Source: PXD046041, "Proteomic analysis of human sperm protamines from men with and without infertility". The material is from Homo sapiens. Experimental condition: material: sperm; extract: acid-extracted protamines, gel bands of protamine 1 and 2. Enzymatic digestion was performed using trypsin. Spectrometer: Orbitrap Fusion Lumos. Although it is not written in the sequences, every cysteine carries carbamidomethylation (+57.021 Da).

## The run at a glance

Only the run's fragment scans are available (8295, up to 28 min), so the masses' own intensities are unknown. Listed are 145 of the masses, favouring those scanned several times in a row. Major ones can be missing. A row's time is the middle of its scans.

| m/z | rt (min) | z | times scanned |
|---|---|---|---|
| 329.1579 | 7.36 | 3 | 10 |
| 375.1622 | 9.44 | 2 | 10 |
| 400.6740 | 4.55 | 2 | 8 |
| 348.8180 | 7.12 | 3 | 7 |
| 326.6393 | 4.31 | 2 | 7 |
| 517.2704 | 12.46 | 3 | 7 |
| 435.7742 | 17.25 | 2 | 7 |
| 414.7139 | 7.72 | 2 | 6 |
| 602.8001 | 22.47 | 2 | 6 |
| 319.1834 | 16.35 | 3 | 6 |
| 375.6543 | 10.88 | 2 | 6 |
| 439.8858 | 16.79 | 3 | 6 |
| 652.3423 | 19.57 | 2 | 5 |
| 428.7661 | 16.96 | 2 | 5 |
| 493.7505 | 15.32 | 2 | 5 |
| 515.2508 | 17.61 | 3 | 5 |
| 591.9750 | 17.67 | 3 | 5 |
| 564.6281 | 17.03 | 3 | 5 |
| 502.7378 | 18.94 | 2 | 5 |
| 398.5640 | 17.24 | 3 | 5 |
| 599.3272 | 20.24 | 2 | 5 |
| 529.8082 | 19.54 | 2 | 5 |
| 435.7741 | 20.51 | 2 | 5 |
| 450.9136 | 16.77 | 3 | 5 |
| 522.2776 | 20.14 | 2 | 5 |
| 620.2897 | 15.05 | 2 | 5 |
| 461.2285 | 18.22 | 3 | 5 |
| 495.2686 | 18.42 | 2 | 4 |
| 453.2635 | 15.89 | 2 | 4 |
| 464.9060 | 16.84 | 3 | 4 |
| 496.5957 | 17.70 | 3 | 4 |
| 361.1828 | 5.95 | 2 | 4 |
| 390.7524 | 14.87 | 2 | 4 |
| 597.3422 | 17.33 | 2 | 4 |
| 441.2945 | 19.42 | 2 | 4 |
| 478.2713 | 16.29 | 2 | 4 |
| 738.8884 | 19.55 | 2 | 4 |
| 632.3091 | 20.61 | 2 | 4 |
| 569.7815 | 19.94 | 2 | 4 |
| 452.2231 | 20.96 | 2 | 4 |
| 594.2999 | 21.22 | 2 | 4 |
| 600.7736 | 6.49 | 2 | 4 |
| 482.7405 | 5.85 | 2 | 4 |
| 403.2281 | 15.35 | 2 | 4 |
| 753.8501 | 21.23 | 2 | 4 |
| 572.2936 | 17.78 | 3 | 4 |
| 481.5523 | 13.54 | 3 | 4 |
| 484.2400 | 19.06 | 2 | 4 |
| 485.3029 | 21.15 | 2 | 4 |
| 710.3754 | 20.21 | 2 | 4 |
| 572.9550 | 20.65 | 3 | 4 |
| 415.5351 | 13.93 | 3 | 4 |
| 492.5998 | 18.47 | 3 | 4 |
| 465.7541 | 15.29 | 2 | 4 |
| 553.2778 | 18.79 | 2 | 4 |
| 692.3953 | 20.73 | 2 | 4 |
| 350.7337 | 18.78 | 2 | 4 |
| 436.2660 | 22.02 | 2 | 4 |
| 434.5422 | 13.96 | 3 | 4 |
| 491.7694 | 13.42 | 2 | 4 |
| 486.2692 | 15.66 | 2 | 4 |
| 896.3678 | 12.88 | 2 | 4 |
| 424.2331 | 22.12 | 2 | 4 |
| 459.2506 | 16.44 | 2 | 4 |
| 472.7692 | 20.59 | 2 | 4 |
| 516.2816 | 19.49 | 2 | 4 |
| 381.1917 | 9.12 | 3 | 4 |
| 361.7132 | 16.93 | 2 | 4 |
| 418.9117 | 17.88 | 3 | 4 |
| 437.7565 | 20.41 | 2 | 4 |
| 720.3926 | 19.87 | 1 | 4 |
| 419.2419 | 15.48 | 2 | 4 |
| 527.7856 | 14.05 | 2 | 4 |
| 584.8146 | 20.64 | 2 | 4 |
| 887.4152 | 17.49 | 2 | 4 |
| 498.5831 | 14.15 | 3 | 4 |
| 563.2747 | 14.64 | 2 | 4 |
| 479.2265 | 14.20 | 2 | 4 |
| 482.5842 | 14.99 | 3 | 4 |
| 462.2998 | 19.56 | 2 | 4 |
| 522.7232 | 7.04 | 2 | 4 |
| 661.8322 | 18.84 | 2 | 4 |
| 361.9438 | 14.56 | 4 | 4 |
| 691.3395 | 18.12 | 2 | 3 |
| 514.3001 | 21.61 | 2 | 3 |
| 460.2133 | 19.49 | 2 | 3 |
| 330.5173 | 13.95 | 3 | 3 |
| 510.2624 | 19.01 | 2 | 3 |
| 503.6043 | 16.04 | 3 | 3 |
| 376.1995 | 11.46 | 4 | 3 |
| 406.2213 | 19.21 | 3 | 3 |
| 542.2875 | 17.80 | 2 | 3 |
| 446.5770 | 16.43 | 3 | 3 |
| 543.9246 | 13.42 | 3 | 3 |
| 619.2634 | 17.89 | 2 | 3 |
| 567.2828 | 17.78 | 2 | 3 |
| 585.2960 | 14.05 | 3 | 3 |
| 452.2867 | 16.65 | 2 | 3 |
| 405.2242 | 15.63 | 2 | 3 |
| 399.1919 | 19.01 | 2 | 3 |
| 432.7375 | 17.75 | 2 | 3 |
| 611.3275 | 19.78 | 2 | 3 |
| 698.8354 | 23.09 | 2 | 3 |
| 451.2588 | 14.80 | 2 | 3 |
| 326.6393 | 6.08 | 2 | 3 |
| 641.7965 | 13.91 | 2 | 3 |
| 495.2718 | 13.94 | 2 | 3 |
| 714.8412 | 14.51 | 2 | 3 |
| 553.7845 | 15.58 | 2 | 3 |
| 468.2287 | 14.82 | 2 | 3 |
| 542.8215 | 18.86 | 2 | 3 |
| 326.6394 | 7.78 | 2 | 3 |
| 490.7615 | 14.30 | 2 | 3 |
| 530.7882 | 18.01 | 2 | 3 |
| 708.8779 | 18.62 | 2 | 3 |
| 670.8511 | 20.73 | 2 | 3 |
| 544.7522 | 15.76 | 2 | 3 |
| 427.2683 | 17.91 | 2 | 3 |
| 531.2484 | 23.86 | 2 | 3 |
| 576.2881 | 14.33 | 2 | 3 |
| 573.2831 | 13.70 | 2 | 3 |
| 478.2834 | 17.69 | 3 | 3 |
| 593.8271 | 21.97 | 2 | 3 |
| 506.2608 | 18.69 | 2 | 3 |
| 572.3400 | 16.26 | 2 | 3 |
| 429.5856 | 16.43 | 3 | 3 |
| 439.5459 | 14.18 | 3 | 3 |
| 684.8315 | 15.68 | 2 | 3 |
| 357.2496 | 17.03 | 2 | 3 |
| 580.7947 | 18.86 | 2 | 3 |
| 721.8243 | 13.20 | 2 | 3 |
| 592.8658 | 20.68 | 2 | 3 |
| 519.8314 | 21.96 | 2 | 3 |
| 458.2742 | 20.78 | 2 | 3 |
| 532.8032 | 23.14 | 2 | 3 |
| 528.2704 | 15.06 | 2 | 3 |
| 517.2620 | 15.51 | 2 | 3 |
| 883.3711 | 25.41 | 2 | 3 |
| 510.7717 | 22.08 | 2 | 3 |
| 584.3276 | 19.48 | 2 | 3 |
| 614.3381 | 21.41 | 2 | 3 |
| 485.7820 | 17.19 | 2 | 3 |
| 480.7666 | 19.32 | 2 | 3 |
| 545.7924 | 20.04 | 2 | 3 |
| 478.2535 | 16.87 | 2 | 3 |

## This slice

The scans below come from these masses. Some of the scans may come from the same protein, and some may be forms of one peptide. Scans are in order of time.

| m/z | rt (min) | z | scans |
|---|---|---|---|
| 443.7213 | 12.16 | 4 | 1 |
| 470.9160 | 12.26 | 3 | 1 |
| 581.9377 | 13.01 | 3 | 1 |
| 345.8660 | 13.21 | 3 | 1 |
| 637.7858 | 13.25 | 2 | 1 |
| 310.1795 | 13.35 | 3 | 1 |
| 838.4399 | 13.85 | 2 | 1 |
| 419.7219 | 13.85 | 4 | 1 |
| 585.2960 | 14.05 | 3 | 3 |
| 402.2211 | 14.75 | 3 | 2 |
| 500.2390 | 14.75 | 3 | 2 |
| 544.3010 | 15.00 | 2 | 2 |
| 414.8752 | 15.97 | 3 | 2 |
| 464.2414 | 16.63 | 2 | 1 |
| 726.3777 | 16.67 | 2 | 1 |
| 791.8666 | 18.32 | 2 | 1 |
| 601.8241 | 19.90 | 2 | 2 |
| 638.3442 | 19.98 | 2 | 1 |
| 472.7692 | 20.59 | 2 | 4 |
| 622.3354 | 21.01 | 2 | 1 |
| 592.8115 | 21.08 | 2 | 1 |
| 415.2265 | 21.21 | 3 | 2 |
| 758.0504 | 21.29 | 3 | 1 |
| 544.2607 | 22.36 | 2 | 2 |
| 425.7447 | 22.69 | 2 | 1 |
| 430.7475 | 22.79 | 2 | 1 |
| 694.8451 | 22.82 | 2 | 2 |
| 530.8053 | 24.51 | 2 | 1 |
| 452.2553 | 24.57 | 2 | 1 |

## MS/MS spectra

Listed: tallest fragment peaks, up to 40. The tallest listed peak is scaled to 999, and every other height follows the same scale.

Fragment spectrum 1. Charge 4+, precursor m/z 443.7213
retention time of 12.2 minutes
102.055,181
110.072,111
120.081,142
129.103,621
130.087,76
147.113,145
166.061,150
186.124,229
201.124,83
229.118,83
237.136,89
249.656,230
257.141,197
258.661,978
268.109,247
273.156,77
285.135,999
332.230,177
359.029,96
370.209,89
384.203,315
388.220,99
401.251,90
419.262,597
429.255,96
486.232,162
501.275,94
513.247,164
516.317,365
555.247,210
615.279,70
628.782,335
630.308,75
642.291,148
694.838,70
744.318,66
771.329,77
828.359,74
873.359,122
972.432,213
Best candidate: FHVEEEGKGQDPSGKK, confident, 99%
Peak identities:
102.055	imm E
110.072	imm H
120.081	imm F
129.103	y1-H2O
130.087	y1-NH3
147.113	y1
186.124	internal GK
201.124	internal VE-CO
229.118	internal VE
237.136	internal HV
249.656	y5-H2O++
257.141	a2
258.661	y5++
273.156	internal SGK
285.135	b2
332.230	y3
370.209	internal PSGK
384.203	b3
401.251	y4-H2O
419.262	y4
501.275	y10++
513.247	b4
516.317	y5
628.782	b11++
642.291	b5
694.838	y13++
771.329	b6
828.359	b7

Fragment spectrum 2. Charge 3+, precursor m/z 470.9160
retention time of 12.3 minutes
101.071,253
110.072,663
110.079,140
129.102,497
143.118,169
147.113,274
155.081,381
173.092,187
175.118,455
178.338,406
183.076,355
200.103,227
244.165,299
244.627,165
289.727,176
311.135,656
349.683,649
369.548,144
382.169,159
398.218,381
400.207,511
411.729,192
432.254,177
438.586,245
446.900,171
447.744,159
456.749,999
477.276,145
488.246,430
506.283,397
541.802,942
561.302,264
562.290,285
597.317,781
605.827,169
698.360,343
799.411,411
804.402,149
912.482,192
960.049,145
Best candidate: EAQAVLTHEKER, confident, 99%
Peak identities:
101.071	imm Q
110.072	imm H
173.092	a2
175.118	y1
183.076	b2-H2O
200.103	internal AQ
311.135	b3-H2O
349.683	y5++
382.169	b4-H2O
400.207	y6++
432.254	y3
447.744	y7-H2O++
456.749	y7++
506.283	y8++
541.802	y9++
561.302	y4
597.317	y10-NH3++
605.827	y10++
698.360	y5
799.411	y6
912.482	y7

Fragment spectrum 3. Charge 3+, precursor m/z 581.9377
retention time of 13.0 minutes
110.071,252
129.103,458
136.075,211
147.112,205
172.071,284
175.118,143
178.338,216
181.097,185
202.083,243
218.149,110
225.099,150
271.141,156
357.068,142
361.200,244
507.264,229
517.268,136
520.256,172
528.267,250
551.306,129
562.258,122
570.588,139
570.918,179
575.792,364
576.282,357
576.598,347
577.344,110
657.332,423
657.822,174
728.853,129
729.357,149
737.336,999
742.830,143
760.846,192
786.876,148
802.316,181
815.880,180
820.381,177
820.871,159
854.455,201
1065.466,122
Best candidate: NGVCYHQRPDENVR, confident, 99%
Peak identities:
110.071	imm H
136.075	imm Y
172.071	b2
175.118	y1
271.141	b3
507.264	y8++
517.268	y4
575.792	y9++
657.332	y10++
729.357	y6
737.336	y11++
786.876	y12++

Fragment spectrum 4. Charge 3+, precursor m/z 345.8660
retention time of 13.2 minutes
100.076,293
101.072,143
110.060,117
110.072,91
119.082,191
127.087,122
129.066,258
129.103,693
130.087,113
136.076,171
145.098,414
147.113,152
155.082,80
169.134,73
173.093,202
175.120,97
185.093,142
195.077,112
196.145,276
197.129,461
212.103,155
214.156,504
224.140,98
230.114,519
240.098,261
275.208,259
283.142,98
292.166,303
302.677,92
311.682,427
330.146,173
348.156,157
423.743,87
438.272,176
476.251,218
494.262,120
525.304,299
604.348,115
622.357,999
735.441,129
Best candidate: ATQIPSYKK, confident, 99%
Peak identities:
101.072	imm Q
129.103	y1-H2O
130.087	y1-NH3
136.076	imm Y
145.098	a2
147.113	y1
155.082	b2-H2O
173.093	b2
185.093	internal PS
212.103	internal TQ-H2O
230.114	internal TQ
275.208	y2
283.142	b3-H2O
292.166	internal YK
302.677	y5-H2O++
311.682	y5++
330.146	internal PSY-H2O
348.156	internal PSY
423.743	y7-NH3++
438.272	y3
476.251	internal PSYK
494.262	b5-NH3
525.304	y4
604.348	y5-H2O
622.357	y5
735.441	y6

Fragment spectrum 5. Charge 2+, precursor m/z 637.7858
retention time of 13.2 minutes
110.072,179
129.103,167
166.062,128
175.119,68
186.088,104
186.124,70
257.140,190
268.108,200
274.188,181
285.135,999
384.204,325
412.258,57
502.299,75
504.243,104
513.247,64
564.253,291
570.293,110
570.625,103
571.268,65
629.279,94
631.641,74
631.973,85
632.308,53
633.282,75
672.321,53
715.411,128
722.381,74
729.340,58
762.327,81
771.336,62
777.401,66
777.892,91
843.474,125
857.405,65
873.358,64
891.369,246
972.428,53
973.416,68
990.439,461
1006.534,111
Compared with scan 1, this peptide measures about 497.30 Da lighter. Recurring here: that scan's b2, b3, b4 and b6.
Best candidate: FHVEEEGKGQD, confident, 99%
Peak identities:
110.072	imm H
186.088	internal GQ
186.124	internal GK
257.140	a2
285.135	b2
384.204	b3
504.243	y5
513.247	b4
564.253	y10++
571.268	b10++
629.279	precursor-NH3++
633.282	y6
762.327	y7
771.336	b6
873.358	y8-H2O
891.369	y8
972.428	y9-H2O
973.416	y9-NH3
990.439	y9

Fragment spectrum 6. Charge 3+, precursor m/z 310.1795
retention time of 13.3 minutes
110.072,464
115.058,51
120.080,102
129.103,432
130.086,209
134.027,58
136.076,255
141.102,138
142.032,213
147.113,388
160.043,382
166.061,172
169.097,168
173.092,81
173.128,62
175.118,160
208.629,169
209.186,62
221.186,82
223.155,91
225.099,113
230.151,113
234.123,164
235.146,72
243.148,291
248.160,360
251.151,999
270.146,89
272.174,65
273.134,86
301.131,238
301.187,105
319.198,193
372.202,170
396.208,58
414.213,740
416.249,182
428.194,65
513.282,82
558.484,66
Best candidate: LHYVPATK, confident, 99%
Peak identities:
110.072	imm H
129.103	y1-H2O
130.086	y1-NH3
136.076	imm Y
141.102	internal PA-CO
147.113	y1
169.097	internal PA
173.092	internal AT
208.629	y4++
223.155	a2
230.151	y2-H2O
248.160	y2
251.151	b2
270.146	internal PAT
273.134	internal HY-CO
301.131	internal HY
301.187	y3-H2O
319.198	y3
414.213	b3
416.249	y4
513.282	b4

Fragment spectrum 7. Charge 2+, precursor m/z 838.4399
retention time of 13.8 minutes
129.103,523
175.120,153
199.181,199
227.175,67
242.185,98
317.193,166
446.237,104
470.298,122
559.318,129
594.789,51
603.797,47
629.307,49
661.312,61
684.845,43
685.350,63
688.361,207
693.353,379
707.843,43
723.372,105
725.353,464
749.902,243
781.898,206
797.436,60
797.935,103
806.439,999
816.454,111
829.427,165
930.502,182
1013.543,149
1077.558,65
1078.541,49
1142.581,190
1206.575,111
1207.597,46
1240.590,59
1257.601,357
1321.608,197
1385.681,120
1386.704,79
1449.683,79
Best candidate: ILKDEM[Oxidation]NKEIEAAR, confident, 99%
Peak identities:
175.120	y1
199.181	a2
227.175	b2
242.185	internal LK
317.193	y3
446.237	y4
470.298	b4
559.318	y5
594.789	y10-H2O++
603.797	y10++
629.307	y11-CH4SO++
661.312	y11++
688.361	y6
693.353	y12-CH4SO++
725.353	y12++
749.902	y13-CH4SO++
781.898	y13++
806.439	precursor-CH4SO++
816.454	y7
829.427	precursor-H2O++
930.502	y8
1013.543	y9-CH4SO
1142.581	y10-CH4SO
1206.575	y10
1257.601	y11-CH4SO
1321.608	y11
1449.683	y12

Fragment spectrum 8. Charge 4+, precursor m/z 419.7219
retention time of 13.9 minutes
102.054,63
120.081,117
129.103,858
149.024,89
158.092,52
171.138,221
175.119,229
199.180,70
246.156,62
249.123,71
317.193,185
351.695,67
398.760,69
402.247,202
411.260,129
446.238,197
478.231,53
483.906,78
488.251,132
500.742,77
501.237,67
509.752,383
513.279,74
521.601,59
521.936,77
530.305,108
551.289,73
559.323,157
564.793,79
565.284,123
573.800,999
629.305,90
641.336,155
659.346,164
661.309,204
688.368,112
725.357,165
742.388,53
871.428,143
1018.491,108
Same neutral mass as scan 7, at another charge and at about the same time. Shared peaks include scan 7's y1, y3, y4, y5, y6, y11++ and y12++.
Best candidate: ILKDEM[Oxidation]NKEIEAAR, confident, 99%
Peak identities:
102.054	imm E
158.092	y1-NH3
175.119	y1
199.180	a2
246.156	y2
317.193	y3
446.238	y4
483.906	y12+++
521.601	y13+++
521.936	y13+++ isotope
559.323	y5
629.305	y11-CH4SO++
661.309	y11++
688.368	y6
725.357	y12++
742.388	b13-H2O++

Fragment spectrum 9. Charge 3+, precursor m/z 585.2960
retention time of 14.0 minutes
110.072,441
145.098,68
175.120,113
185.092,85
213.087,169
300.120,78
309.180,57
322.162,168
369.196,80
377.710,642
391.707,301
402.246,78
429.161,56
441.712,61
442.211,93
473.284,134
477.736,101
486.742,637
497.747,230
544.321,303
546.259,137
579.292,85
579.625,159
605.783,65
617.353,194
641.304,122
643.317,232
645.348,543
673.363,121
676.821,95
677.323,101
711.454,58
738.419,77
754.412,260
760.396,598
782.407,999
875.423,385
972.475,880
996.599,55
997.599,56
Best candidate: VRQNFHPDSEAAINR, confident, 99%
Peak identities:
110.072	imm H
175.120	y1
185.092	internal PD-CO
213.087	internal PD
300.120	internal PDS
391.707	b6++
402.246	y3
429.161	internal PDSE
473.284	y4
477.736	y9-H2O++
486.742	y9++
497.747	b8++
544.321	y5
579.292	precursor-H2O+++
579.625	precursor-NH3+++
605.783	b10++
617.353	a5
641.304	b11++
645.348	b5
673.363	y6
676.821	b12++
677.323	b12++ isotope
754.412	a6
760.396	y7
782.407	b6
875.423	y8
972.475	y9

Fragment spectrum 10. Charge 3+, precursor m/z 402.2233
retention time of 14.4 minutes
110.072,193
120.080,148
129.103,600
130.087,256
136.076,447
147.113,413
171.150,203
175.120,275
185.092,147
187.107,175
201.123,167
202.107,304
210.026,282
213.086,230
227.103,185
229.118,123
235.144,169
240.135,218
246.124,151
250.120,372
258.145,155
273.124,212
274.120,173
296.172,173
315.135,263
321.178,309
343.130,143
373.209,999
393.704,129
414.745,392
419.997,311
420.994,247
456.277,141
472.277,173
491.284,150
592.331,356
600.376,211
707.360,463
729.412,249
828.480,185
Best candidate: NYVVEKVPEK, confident, 99%
Peak identities:
129.103	y1-H2O
130.087	y1-NH3
136.076	imm Y
147.113	y1
187.107	y3++
250.120	a2
258.145	y2-H2O
373.209	y3
414.745	y7++
472.277	y4
600.376	y5
729.412	y6
828.480	y7

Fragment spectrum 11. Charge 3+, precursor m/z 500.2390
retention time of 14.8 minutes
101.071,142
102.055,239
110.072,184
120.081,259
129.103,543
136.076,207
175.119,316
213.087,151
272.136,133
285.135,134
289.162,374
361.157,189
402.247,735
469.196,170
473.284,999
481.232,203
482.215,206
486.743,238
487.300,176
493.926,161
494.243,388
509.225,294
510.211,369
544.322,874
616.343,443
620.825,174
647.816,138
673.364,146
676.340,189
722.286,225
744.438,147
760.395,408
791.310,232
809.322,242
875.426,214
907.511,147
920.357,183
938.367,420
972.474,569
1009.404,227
Against scan 9, this peptide measures about 255.17 Da lighter. Recurring here: that scan's y3, y4, y5, y6, y7, y8, y9 and y9++.
Best candidate: QNFHPDSEAAINR, confident, 99%
Peak identities:
101.071	a1
102.055	imm E
110.072	imm H
120.081	imm F
175.119	y1
213.087	internal PD
272.136	y2-NH3
285.135	internal FH
289.162	y2
361.157	b6-H2O++
402.247	y3
469.196	b8-H2O++
473.284	y4
486.743	y9++
509.225	b4-H2O
510.211	b4-NH3
544.322	y5
673.364	y6
722.286	b6-NH3
760.395	y7
809.322	b7-NH3
875.426	y8
938.367	b8-NH3
972.474	y9
1009.404	b9-NH3

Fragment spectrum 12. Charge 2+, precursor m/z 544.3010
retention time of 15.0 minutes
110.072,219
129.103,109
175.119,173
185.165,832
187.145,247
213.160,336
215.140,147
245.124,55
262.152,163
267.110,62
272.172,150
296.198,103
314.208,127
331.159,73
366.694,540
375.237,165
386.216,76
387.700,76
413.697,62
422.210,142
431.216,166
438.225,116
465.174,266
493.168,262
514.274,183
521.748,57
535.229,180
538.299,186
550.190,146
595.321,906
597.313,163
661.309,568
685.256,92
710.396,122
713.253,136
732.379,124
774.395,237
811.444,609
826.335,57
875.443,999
Best candidate: VITIM[Oxidation]QNPR, confident, 99%
Peak identities:
175.119	y1
185.165	a2
187.145	internal IT-CO
213.160	b2
215.140	internal IT
272.172	y2
296.198	b3-H2O
314.208	b3
331.159	y5++
386.216	y3
387.700	y6++
438.225	y7++
514.274	y4
597.313	y5-CH4SO
661.309	y5
710.396	y6-CH4SO
774.395	y6
811.444	y7-CH4SO
875.443	y7

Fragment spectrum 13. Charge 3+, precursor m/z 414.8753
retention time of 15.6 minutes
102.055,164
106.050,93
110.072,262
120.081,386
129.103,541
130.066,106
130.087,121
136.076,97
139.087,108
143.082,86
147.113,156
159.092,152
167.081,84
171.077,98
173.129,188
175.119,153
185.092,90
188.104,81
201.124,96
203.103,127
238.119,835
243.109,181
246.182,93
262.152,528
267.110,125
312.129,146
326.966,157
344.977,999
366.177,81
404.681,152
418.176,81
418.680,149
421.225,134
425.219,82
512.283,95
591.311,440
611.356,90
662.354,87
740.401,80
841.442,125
Best candidate: NTWTEVHEVK, confident, 99%
Peak identities:
102.055	imm E
110.072	imm H
129.103	y1-H2O
130.087	y1-NH3
147.113	y1
159.092	imm W
188.104	a2
246.182	y2
421.225	y7++
512.283	y4
611.356	y5
740.401	y6
841.442	y7

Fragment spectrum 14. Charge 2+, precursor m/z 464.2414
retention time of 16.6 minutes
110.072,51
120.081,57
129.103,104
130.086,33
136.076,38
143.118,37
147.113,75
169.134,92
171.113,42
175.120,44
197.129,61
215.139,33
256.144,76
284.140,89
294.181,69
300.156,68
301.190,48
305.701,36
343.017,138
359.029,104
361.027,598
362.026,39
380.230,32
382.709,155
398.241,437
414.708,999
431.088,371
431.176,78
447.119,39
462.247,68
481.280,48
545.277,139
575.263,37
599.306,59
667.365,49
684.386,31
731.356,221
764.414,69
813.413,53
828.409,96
Best candidate: VPWM[Oxidation]PPGK, confident, 99%
Peak identities:
129.103	y1-H2O
130.086	y1-NH3
147.113	y1
169.134	a2
197.129	b2
256.144	internal PW-CO
284.140	internal PW
301.190	y3
380.230	y4-H2O
382.709	y7-CH4SO++
398.241	y4
414.708	y7++
431.176	internal PWM[Oxidation]
481.280	y5-CH4SO
545.277	y5
731.356	y6
764.414	y7-CH4SO
828.409	y7

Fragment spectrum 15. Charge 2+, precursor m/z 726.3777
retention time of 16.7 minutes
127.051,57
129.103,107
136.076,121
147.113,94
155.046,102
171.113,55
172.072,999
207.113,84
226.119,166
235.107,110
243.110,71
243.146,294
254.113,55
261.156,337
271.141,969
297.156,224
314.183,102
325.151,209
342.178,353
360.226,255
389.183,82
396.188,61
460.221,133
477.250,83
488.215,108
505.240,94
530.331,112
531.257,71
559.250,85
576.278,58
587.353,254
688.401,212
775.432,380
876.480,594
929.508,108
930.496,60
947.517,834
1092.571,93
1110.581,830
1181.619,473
Best candidate: GNVAYATSTGGIVNK, confident, 99%
Peak identities:
129.103	y1-H2O
136.076	imm Y
147.113	y1
155.046	b2-NH3
171.113	internal VA
172.072	b2
207.113	internal AY-CO
235.107	internal AY
243.146	a3
254.113	b3-NH3
261.156	y2
271.141	b3
314.183	a4
325.151	b4-NH3
342.178	b4
360.226	y3
477.250	a5
488.215	b5-NH3
505.240	b5
530.331	y5
559.250	b6-NH3
576.278	b6
587.353	y6
688.401	y7
775.432	y8
876.480	y9
929.508	y10-H2O
930.496	y10-NH3
947.517	y10
1092.571	y11-H2O
1110.581	y11
1181.619	y12

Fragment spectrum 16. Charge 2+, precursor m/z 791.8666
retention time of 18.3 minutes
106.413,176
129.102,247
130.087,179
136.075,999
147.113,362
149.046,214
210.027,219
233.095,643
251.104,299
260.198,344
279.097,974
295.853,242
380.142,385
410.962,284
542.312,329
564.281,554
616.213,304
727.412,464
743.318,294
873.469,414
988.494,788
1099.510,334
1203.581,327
Best candidate: YDTSQDEQNELLK, confident, 99%
Peak identities:
129.102	y1-H2O
130.087	y1-NH3
136.075	imm Y
147.113	y1
251.104	a2
260.198	y2
279.097	b2
380.142	b3
873.469	y7
988.494	y8
1099.510	y9-NH3
1203.581	y10

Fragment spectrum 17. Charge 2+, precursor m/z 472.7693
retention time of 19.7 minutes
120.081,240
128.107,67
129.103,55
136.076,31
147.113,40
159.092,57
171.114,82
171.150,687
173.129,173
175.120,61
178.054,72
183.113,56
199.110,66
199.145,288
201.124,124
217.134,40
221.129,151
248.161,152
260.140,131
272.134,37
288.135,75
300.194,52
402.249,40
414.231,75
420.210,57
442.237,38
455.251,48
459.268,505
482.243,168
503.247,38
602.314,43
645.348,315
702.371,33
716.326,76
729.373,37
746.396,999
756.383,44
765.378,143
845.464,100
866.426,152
Best candidate: VVTWGLNR, confident, 99%
Peak identities:
159.092	imm W
171.114	internal GL
171.150	a2
173.129	internal VT-CO
175.120	y1
183.113	internal VT-H2O
199.145	b2
201.124	internal VT
260.140	internal TW-CO
272.134	y2-NH3
288.135	internal TW
300.194	b3
402.249	y3
414.231	y7-H2O++
459.268	y4
645.348	y5
729.373	y6-NH3
746.396	y6
845.464	y7

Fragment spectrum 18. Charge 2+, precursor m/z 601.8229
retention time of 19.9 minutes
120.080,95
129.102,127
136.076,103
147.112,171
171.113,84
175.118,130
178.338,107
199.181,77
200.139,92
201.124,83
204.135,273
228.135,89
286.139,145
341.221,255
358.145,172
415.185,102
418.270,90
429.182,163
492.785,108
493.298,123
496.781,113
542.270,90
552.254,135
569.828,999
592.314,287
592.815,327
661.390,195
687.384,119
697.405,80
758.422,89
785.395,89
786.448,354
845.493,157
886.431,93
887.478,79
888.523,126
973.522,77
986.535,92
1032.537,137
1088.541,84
Best candidate: [Gln->pyro-Glu]-QVM[Oxidation]ALKDTIGK, probable, 90%
Peak identities:
129.102	y1-H2O
147.112	y1
204.135	y2
358.145	b3
418.270	y4
429.182	b4
496.781	y9++
542.270	b5
569.828	precursor-CH4SO++
592.815	precursor-H2O++
661.390	y6
785.395	b7
845.493	y8
886.431	b8

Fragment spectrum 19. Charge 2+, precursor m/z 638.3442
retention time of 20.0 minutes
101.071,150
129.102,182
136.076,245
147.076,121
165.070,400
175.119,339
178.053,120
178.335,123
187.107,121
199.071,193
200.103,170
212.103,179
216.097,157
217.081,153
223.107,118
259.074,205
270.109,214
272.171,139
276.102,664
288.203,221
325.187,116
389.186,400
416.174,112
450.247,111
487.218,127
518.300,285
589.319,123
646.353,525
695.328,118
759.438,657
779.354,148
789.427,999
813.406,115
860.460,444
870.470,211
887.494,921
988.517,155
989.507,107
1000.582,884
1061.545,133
Best candidate: M[Oxidation]QLQLQTELR, probable, 90%
Peak identities:
101.071	imm Q
175.119	y1
212.103	b2-CH4SO
259.074	b2-NH3
276.102	b2
288.203	y2
325.187	b3-CH4SO
389.186	b3
518.300	y4
646.353	y5
759.438	y6
870.470	y7-NH3
887.494	y7
1000.582	y8

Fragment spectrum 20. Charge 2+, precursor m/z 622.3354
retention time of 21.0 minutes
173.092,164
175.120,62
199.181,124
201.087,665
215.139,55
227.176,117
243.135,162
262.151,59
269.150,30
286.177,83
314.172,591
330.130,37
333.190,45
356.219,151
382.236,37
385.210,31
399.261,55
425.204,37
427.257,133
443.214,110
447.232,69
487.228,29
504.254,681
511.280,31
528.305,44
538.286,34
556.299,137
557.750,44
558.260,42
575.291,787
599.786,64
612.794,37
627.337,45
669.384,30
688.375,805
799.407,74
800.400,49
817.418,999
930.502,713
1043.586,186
Best candidate: AEILELAGNASR, confident, 99%
Peak identities:
173.092	a2
175.120	y1
199.181	internal IL-CO
201.087	b2
215.139	internal EI-CO
227.176	internal IL
243.135	internal EI
262.151	y2
286.177	a3
314.172	b3
333.190	y3
356.219	internal EIL
399.261	a4
427.257	b4
447.232	y4
487.228	y5-NH3
504.254	y5
528.305	a5
538.286	b5-H2O
556.299	b5
558.260	y6-NH3
575.291	y6
669.384	b6
688.375	y7
799.407	y8-H2O
817.418	y8
930.502	y9
1043.586	y10

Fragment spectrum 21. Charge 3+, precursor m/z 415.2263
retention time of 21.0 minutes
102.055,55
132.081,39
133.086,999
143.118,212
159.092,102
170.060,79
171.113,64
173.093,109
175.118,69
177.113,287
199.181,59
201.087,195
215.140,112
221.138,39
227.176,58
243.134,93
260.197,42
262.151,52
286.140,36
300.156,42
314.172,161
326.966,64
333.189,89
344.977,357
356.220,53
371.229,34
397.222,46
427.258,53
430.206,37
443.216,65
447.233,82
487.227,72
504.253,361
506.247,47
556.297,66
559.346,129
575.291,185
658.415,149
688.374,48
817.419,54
The same neutral mass as scan 20, at another charge and at about the same time. Recurring here: that scan's y1, y2, y3, y4, y5, y6, y7 and y8.
Best candidate: AEILELAGNASR, confident, 99%
Peak identities:
102.055	imm E
173.093	a2
175.118	y1
201.087	b2
262.151	y2
314.172	b3
333.189	y3
356.220	internal EIL
427.258	b4
430.206	y4-NH3
447.233	y4
487.227	y5-NH3
504.253	y5
556.297	b5
575.291	y6
688.374	y7
817.419	y8

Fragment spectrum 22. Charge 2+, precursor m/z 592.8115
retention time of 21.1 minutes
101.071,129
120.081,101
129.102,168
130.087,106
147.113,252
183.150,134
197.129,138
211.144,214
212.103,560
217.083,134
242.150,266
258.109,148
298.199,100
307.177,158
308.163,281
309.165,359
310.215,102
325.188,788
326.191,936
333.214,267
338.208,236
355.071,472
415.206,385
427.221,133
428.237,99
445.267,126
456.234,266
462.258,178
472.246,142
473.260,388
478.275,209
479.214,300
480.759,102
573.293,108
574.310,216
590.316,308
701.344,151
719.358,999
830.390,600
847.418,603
Best candidate: [Gln->pyro-Glu]-QLLQEQESVK, confident, 99%
Peak identities:
101.071	imm Q
129.102	y1-H2O
130.087	y1-NH3
147.113	y1
197.129	a2
217.083	internal ES
242.150	internal LQ
258.109	internal QE
310.215	a3
333.214	y3
338.208	b3
415.206	y7-H2O++
462.258	y4
472.246	y8-NH3++
480.759	y8++
573.293	y5-NH3
590.316	y5
701.344	y6-H2O
719.358	y6
830.390	y7-NH3
847.418	y7

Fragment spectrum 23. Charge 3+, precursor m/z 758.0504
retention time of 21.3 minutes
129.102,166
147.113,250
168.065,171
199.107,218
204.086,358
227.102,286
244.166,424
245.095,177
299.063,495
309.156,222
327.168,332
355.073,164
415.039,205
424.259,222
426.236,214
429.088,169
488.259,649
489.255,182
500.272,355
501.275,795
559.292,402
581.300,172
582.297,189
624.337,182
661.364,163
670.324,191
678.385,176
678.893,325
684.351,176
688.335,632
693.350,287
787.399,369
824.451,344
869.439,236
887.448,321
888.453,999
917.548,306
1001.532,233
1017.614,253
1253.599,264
Best candidate: PTQVSSSLSPEGTLTVEAPM[Oxidation]PK, confident, 99%
Peak identities:
129.102	y1-H2O
147.113	y1
199.107	b2
227.102	internal PE
244.166	y2
245.095	internal PM[Oxidation]
309.156	b3-H2O
327.168	b3
424.259	y4-CH4SO
426.236	b4
488.259	y4
501.275	y9++
559.292	y5
582.297	b6-H2O
624.337	y6-CH4SO
670.324	y6-H2O
684.351	y13-H2O++
688.335	y6
693.350	y13++
787.399	y7
824.451	y8-CH4SO
869.439	b9-H2O
887.448	b9
888.453	y8
1001.532	y9
1253.599	b13-H2O

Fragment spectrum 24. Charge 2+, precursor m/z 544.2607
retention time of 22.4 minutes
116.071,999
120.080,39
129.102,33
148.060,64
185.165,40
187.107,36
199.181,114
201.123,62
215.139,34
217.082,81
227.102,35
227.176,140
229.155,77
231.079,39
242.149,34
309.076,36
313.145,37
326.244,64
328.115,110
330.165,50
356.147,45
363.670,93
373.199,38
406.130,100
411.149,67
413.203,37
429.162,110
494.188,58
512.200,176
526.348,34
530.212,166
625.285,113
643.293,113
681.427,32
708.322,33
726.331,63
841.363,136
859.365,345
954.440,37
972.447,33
Best candidate: PDDTTITDLP, confident, 99%
Peak identities:
116.071	y1
215.139	internal TI
217.082	internal DT
229.155	y2
328.115	b3
330.165	internal ITD
411.149	b4-H2O
429.162	b4
512.200	b5-H2O
530.212	b5
625.285	b6-H2O
643.293	b6
726.331	b7-H2O
841.363	b8-H2O
859.365	b8
954.440	b9-H2O
972.447	b9

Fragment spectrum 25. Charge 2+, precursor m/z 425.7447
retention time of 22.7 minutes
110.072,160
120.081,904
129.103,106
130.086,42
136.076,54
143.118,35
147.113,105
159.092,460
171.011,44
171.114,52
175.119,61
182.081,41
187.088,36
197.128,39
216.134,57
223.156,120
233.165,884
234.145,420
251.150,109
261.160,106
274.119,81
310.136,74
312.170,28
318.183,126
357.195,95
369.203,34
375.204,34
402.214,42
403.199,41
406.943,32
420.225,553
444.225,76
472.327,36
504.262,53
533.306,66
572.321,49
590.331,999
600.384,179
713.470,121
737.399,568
Best candidate: LFGIWSK, confident, 99%
Peak identities:
120.081	imm F
129.103	y1-H2O
130.086	y1-NH3
143.118	internal GI-CO
147.113	y1
159.092	imm W
171.114	internal GI
216.134	y2-H2O
233.165	a2
234.145	y2
261.160	b2
274.119	internal WS
318.183	b3
357.195	internal GIW
369.203	y6++
402.214	y3-H2O
403.199	y3-NH3
420.225	y3
444.225	internal GIWS
504.262	internal FGIW
533.306	y4
572.321	y5-H2O
590.331	y5
737.399	y6

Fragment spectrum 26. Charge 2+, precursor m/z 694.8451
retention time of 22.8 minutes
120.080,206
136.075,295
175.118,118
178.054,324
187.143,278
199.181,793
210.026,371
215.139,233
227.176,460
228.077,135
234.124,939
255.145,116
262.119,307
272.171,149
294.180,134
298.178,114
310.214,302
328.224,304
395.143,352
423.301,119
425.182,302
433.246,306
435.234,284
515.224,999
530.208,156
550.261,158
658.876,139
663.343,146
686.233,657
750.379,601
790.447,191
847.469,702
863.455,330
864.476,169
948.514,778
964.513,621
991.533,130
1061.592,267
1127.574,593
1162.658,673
Best candidate: NFYTLSIDYPR, confident, 99%
Peak identities:
120.080	imm F
136.075	imm Y
175.118	y1
234.124	a2
255.145	y2-NH3
262.119	b2
272.171	y2
425.182	b3
435.234	y3
550.261	y4
663.343	y5
750.379	y6
863.455	y7
964.513	y8
1127.574	y9

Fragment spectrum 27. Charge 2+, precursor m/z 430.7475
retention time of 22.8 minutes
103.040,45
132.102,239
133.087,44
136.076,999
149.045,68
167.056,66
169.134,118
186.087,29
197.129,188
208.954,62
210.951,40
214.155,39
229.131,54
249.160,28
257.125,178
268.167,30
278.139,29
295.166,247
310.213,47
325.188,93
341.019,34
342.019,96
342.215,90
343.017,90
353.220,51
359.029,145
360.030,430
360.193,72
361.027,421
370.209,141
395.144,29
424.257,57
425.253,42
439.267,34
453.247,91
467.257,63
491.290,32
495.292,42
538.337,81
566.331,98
Best candidate: IGAGAPVYL, confident, 98%
Peak identities:
132.102	y1
136.076	imm Y
186.087	internal GAG
214.155	a3
257.125	internal GAGA
268.167	internal APV
295.166	y2
325.188	internal GAPV
342.215	a5
360.193	internal PVY
370.209	b5
491.290	y4
538.337	a7
566.331	b7

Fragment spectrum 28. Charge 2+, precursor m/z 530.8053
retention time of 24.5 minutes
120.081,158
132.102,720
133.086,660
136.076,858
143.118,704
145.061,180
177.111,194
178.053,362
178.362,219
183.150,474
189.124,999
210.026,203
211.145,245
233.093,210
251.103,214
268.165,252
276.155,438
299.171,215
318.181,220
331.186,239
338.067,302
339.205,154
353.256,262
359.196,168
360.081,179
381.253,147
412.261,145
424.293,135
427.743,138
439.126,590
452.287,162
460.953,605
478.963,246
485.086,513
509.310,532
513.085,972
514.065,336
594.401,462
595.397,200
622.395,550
Best candidate: PIGIAGLYSGI, confident, 99%
Peak identities:
132.102	y1
136.076	imm Y
183.150	a2
189.124	y2
211.145	b2
268.165	b3
276.155	y3
299.171	internal GIAG
353.256	a4
381.253	b4
424.293	a5
452.287	b5
509.310	b6
594.401	a7
622.395	b7

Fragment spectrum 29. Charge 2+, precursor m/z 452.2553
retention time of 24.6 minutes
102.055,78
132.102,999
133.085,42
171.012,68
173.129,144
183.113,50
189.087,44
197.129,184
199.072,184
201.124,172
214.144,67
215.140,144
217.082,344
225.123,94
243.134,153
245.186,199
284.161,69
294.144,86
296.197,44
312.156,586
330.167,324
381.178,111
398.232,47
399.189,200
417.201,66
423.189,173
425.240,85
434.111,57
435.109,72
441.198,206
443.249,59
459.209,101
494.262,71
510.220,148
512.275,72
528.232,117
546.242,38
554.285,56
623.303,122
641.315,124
Best candidate: ELSELSLL, confident, 99%
Peak identities:
102.055	a1
132.102	y1
173.129	internal LS-CO
183.113	internal LS-H2O
189.087	internal SE-CO
199.072	internal SE-H2O
201.124	internal LS
215.140	a2
217.082	internal SE
225.123	b2-H2O
243.134	b2
245.186	y2
312.156	b3-H2O
330.167	b3
417.201	internal SELS
441.198	b4-H2O
443.249	precursor-H2O++
459.209	b4
554.285	b5-H2O
641.315	b6-H2O

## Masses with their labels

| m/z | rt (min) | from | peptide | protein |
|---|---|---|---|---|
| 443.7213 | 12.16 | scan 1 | FHVEEEGKGQDPSGKK | PGK2 |
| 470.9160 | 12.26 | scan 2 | EAQAVLTHEKER | TRIML1 |
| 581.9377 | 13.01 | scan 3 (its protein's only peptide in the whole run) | NGVCYHQRPDENVR | TMEM190 (rests on one peptide) |
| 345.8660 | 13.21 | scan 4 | ATQIPSYKK | ACP3 |
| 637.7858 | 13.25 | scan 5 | FHVEEEGKGQD | PGK2 |
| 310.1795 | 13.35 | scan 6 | LHYVPATK | IL4I1 |
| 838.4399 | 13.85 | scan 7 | ILKDEM[Oxidation]NKEIEAAR | ODF2 |
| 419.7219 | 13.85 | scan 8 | ILKDEM[Oxidation]NKEIEAAR | ODF2 |
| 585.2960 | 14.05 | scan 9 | VRQNFHPDSEAAINR | FTMT |
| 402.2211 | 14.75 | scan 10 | NYVVEKVPEK | IL4I1 |
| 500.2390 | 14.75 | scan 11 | QNFHPDSEAAINR | FTMT |
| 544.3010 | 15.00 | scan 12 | VITIM[Oxidation]QNPR | RPS18 |
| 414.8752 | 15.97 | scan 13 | NTWTEVHEVK | IL4I1 |
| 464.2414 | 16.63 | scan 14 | VPWM[Oxidation]PPGK | ODF2 |
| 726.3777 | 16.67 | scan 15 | GNVAYATSTGGIVNK | ASRGL1 |
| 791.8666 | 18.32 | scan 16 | YDTSQDEQNELLK | CCDC136 |
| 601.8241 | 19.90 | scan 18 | [Gln->pyro-Glu]-QVM[Oxidation]ALKDTIGK | ODF2 |
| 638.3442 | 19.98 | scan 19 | M[Oxidation]QLQLQTELR | CCDC136 |
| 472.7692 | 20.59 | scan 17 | VVTWGLNR | IL4I1 |
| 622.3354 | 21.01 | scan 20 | AEILELAGNASR | H2AC1 |
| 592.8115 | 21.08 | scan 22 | [Gln->pyro-Glu]-QLLQEQESVK | DSP |
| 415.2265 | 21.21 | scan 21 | AEILELAGNASR | H2AC1 |
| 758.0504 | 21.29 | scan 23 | PTQVSSSLSPEGTLTVEAPM[Oxidation]PK | HSPB1 |
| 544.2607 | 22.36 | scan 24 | PDDTTITDLP | ASRGL1 |
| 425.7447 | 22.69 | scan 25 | LFGIWSK | ACP3 |
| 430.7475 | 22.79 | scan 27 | IGAGAPVYL | H2AC1 |
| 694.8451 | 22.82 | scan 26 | NFYTLSIDYPR | RNASE13 |
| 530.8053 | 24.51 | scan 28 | PIGIAGLYSGI | RNASE13 |
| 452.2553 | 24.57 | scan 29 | ELSELSLL | ACP3 |

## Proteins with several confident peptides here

- Scans 1 and 5: 2 peptides of Phosphoglycerate kinase 2 (PGK2, P07205). These scans cover residues 124-139 of its 417 residues.
- Scans 4, 25 and 29: 3 peptides of Prostatic acid phosphatase (ACP3, P15309). These scans cover residues 202-208, 237-244 and 274-282 of its 386 residues.
- Scans 6, 10, 13 and 17: 4 peptides of L-amino-acid oxidase (IL4I1, Q96RQ9). These scans cover residues 48-55, 144-153, 156-165 and 347-354 of its 567 residues.
- Scans 7, 8, 14 and 18: 3 peptides of Outer dense fiber protein 2 (ODF2, Q5BJF6). These scans cover residues 65-72, 224-234 and 573-586 of its 829 residues.
- Scans 9 and 11: 2 peptides of Ferritin, mitochondrial (FTMT, Q8N4E7). These scans cover residues 68-82 of its 242 residues.
- Scans 15 and 24: 2 peptides of Isoaspartyl peptidase/L-asparaginase (ASRGL1, Q7L266). These scans cover residues 178-192 and 299-308 of its 308 residues.
- Scans 16 and 19: 2 peptides of Coiled-coil domain-containing protein 136 (CCDC136, Q96JN2). These scans cover residues 378-400 of its 1154 residues.
- Scans 20, 21 and 27: 2 peptides of Histone H2A type 1-A (H2AC1, Q96QV6). These scans cover residues 44-52 and 61-72 of its 131 residues.
- Scans 26 and 28: 2 peptides of Probable inactive ribonuclease-like protein 13 (RNASE13, Q5GAN3). These scans cover residues 31-41 and 146-156 of its 156 residues.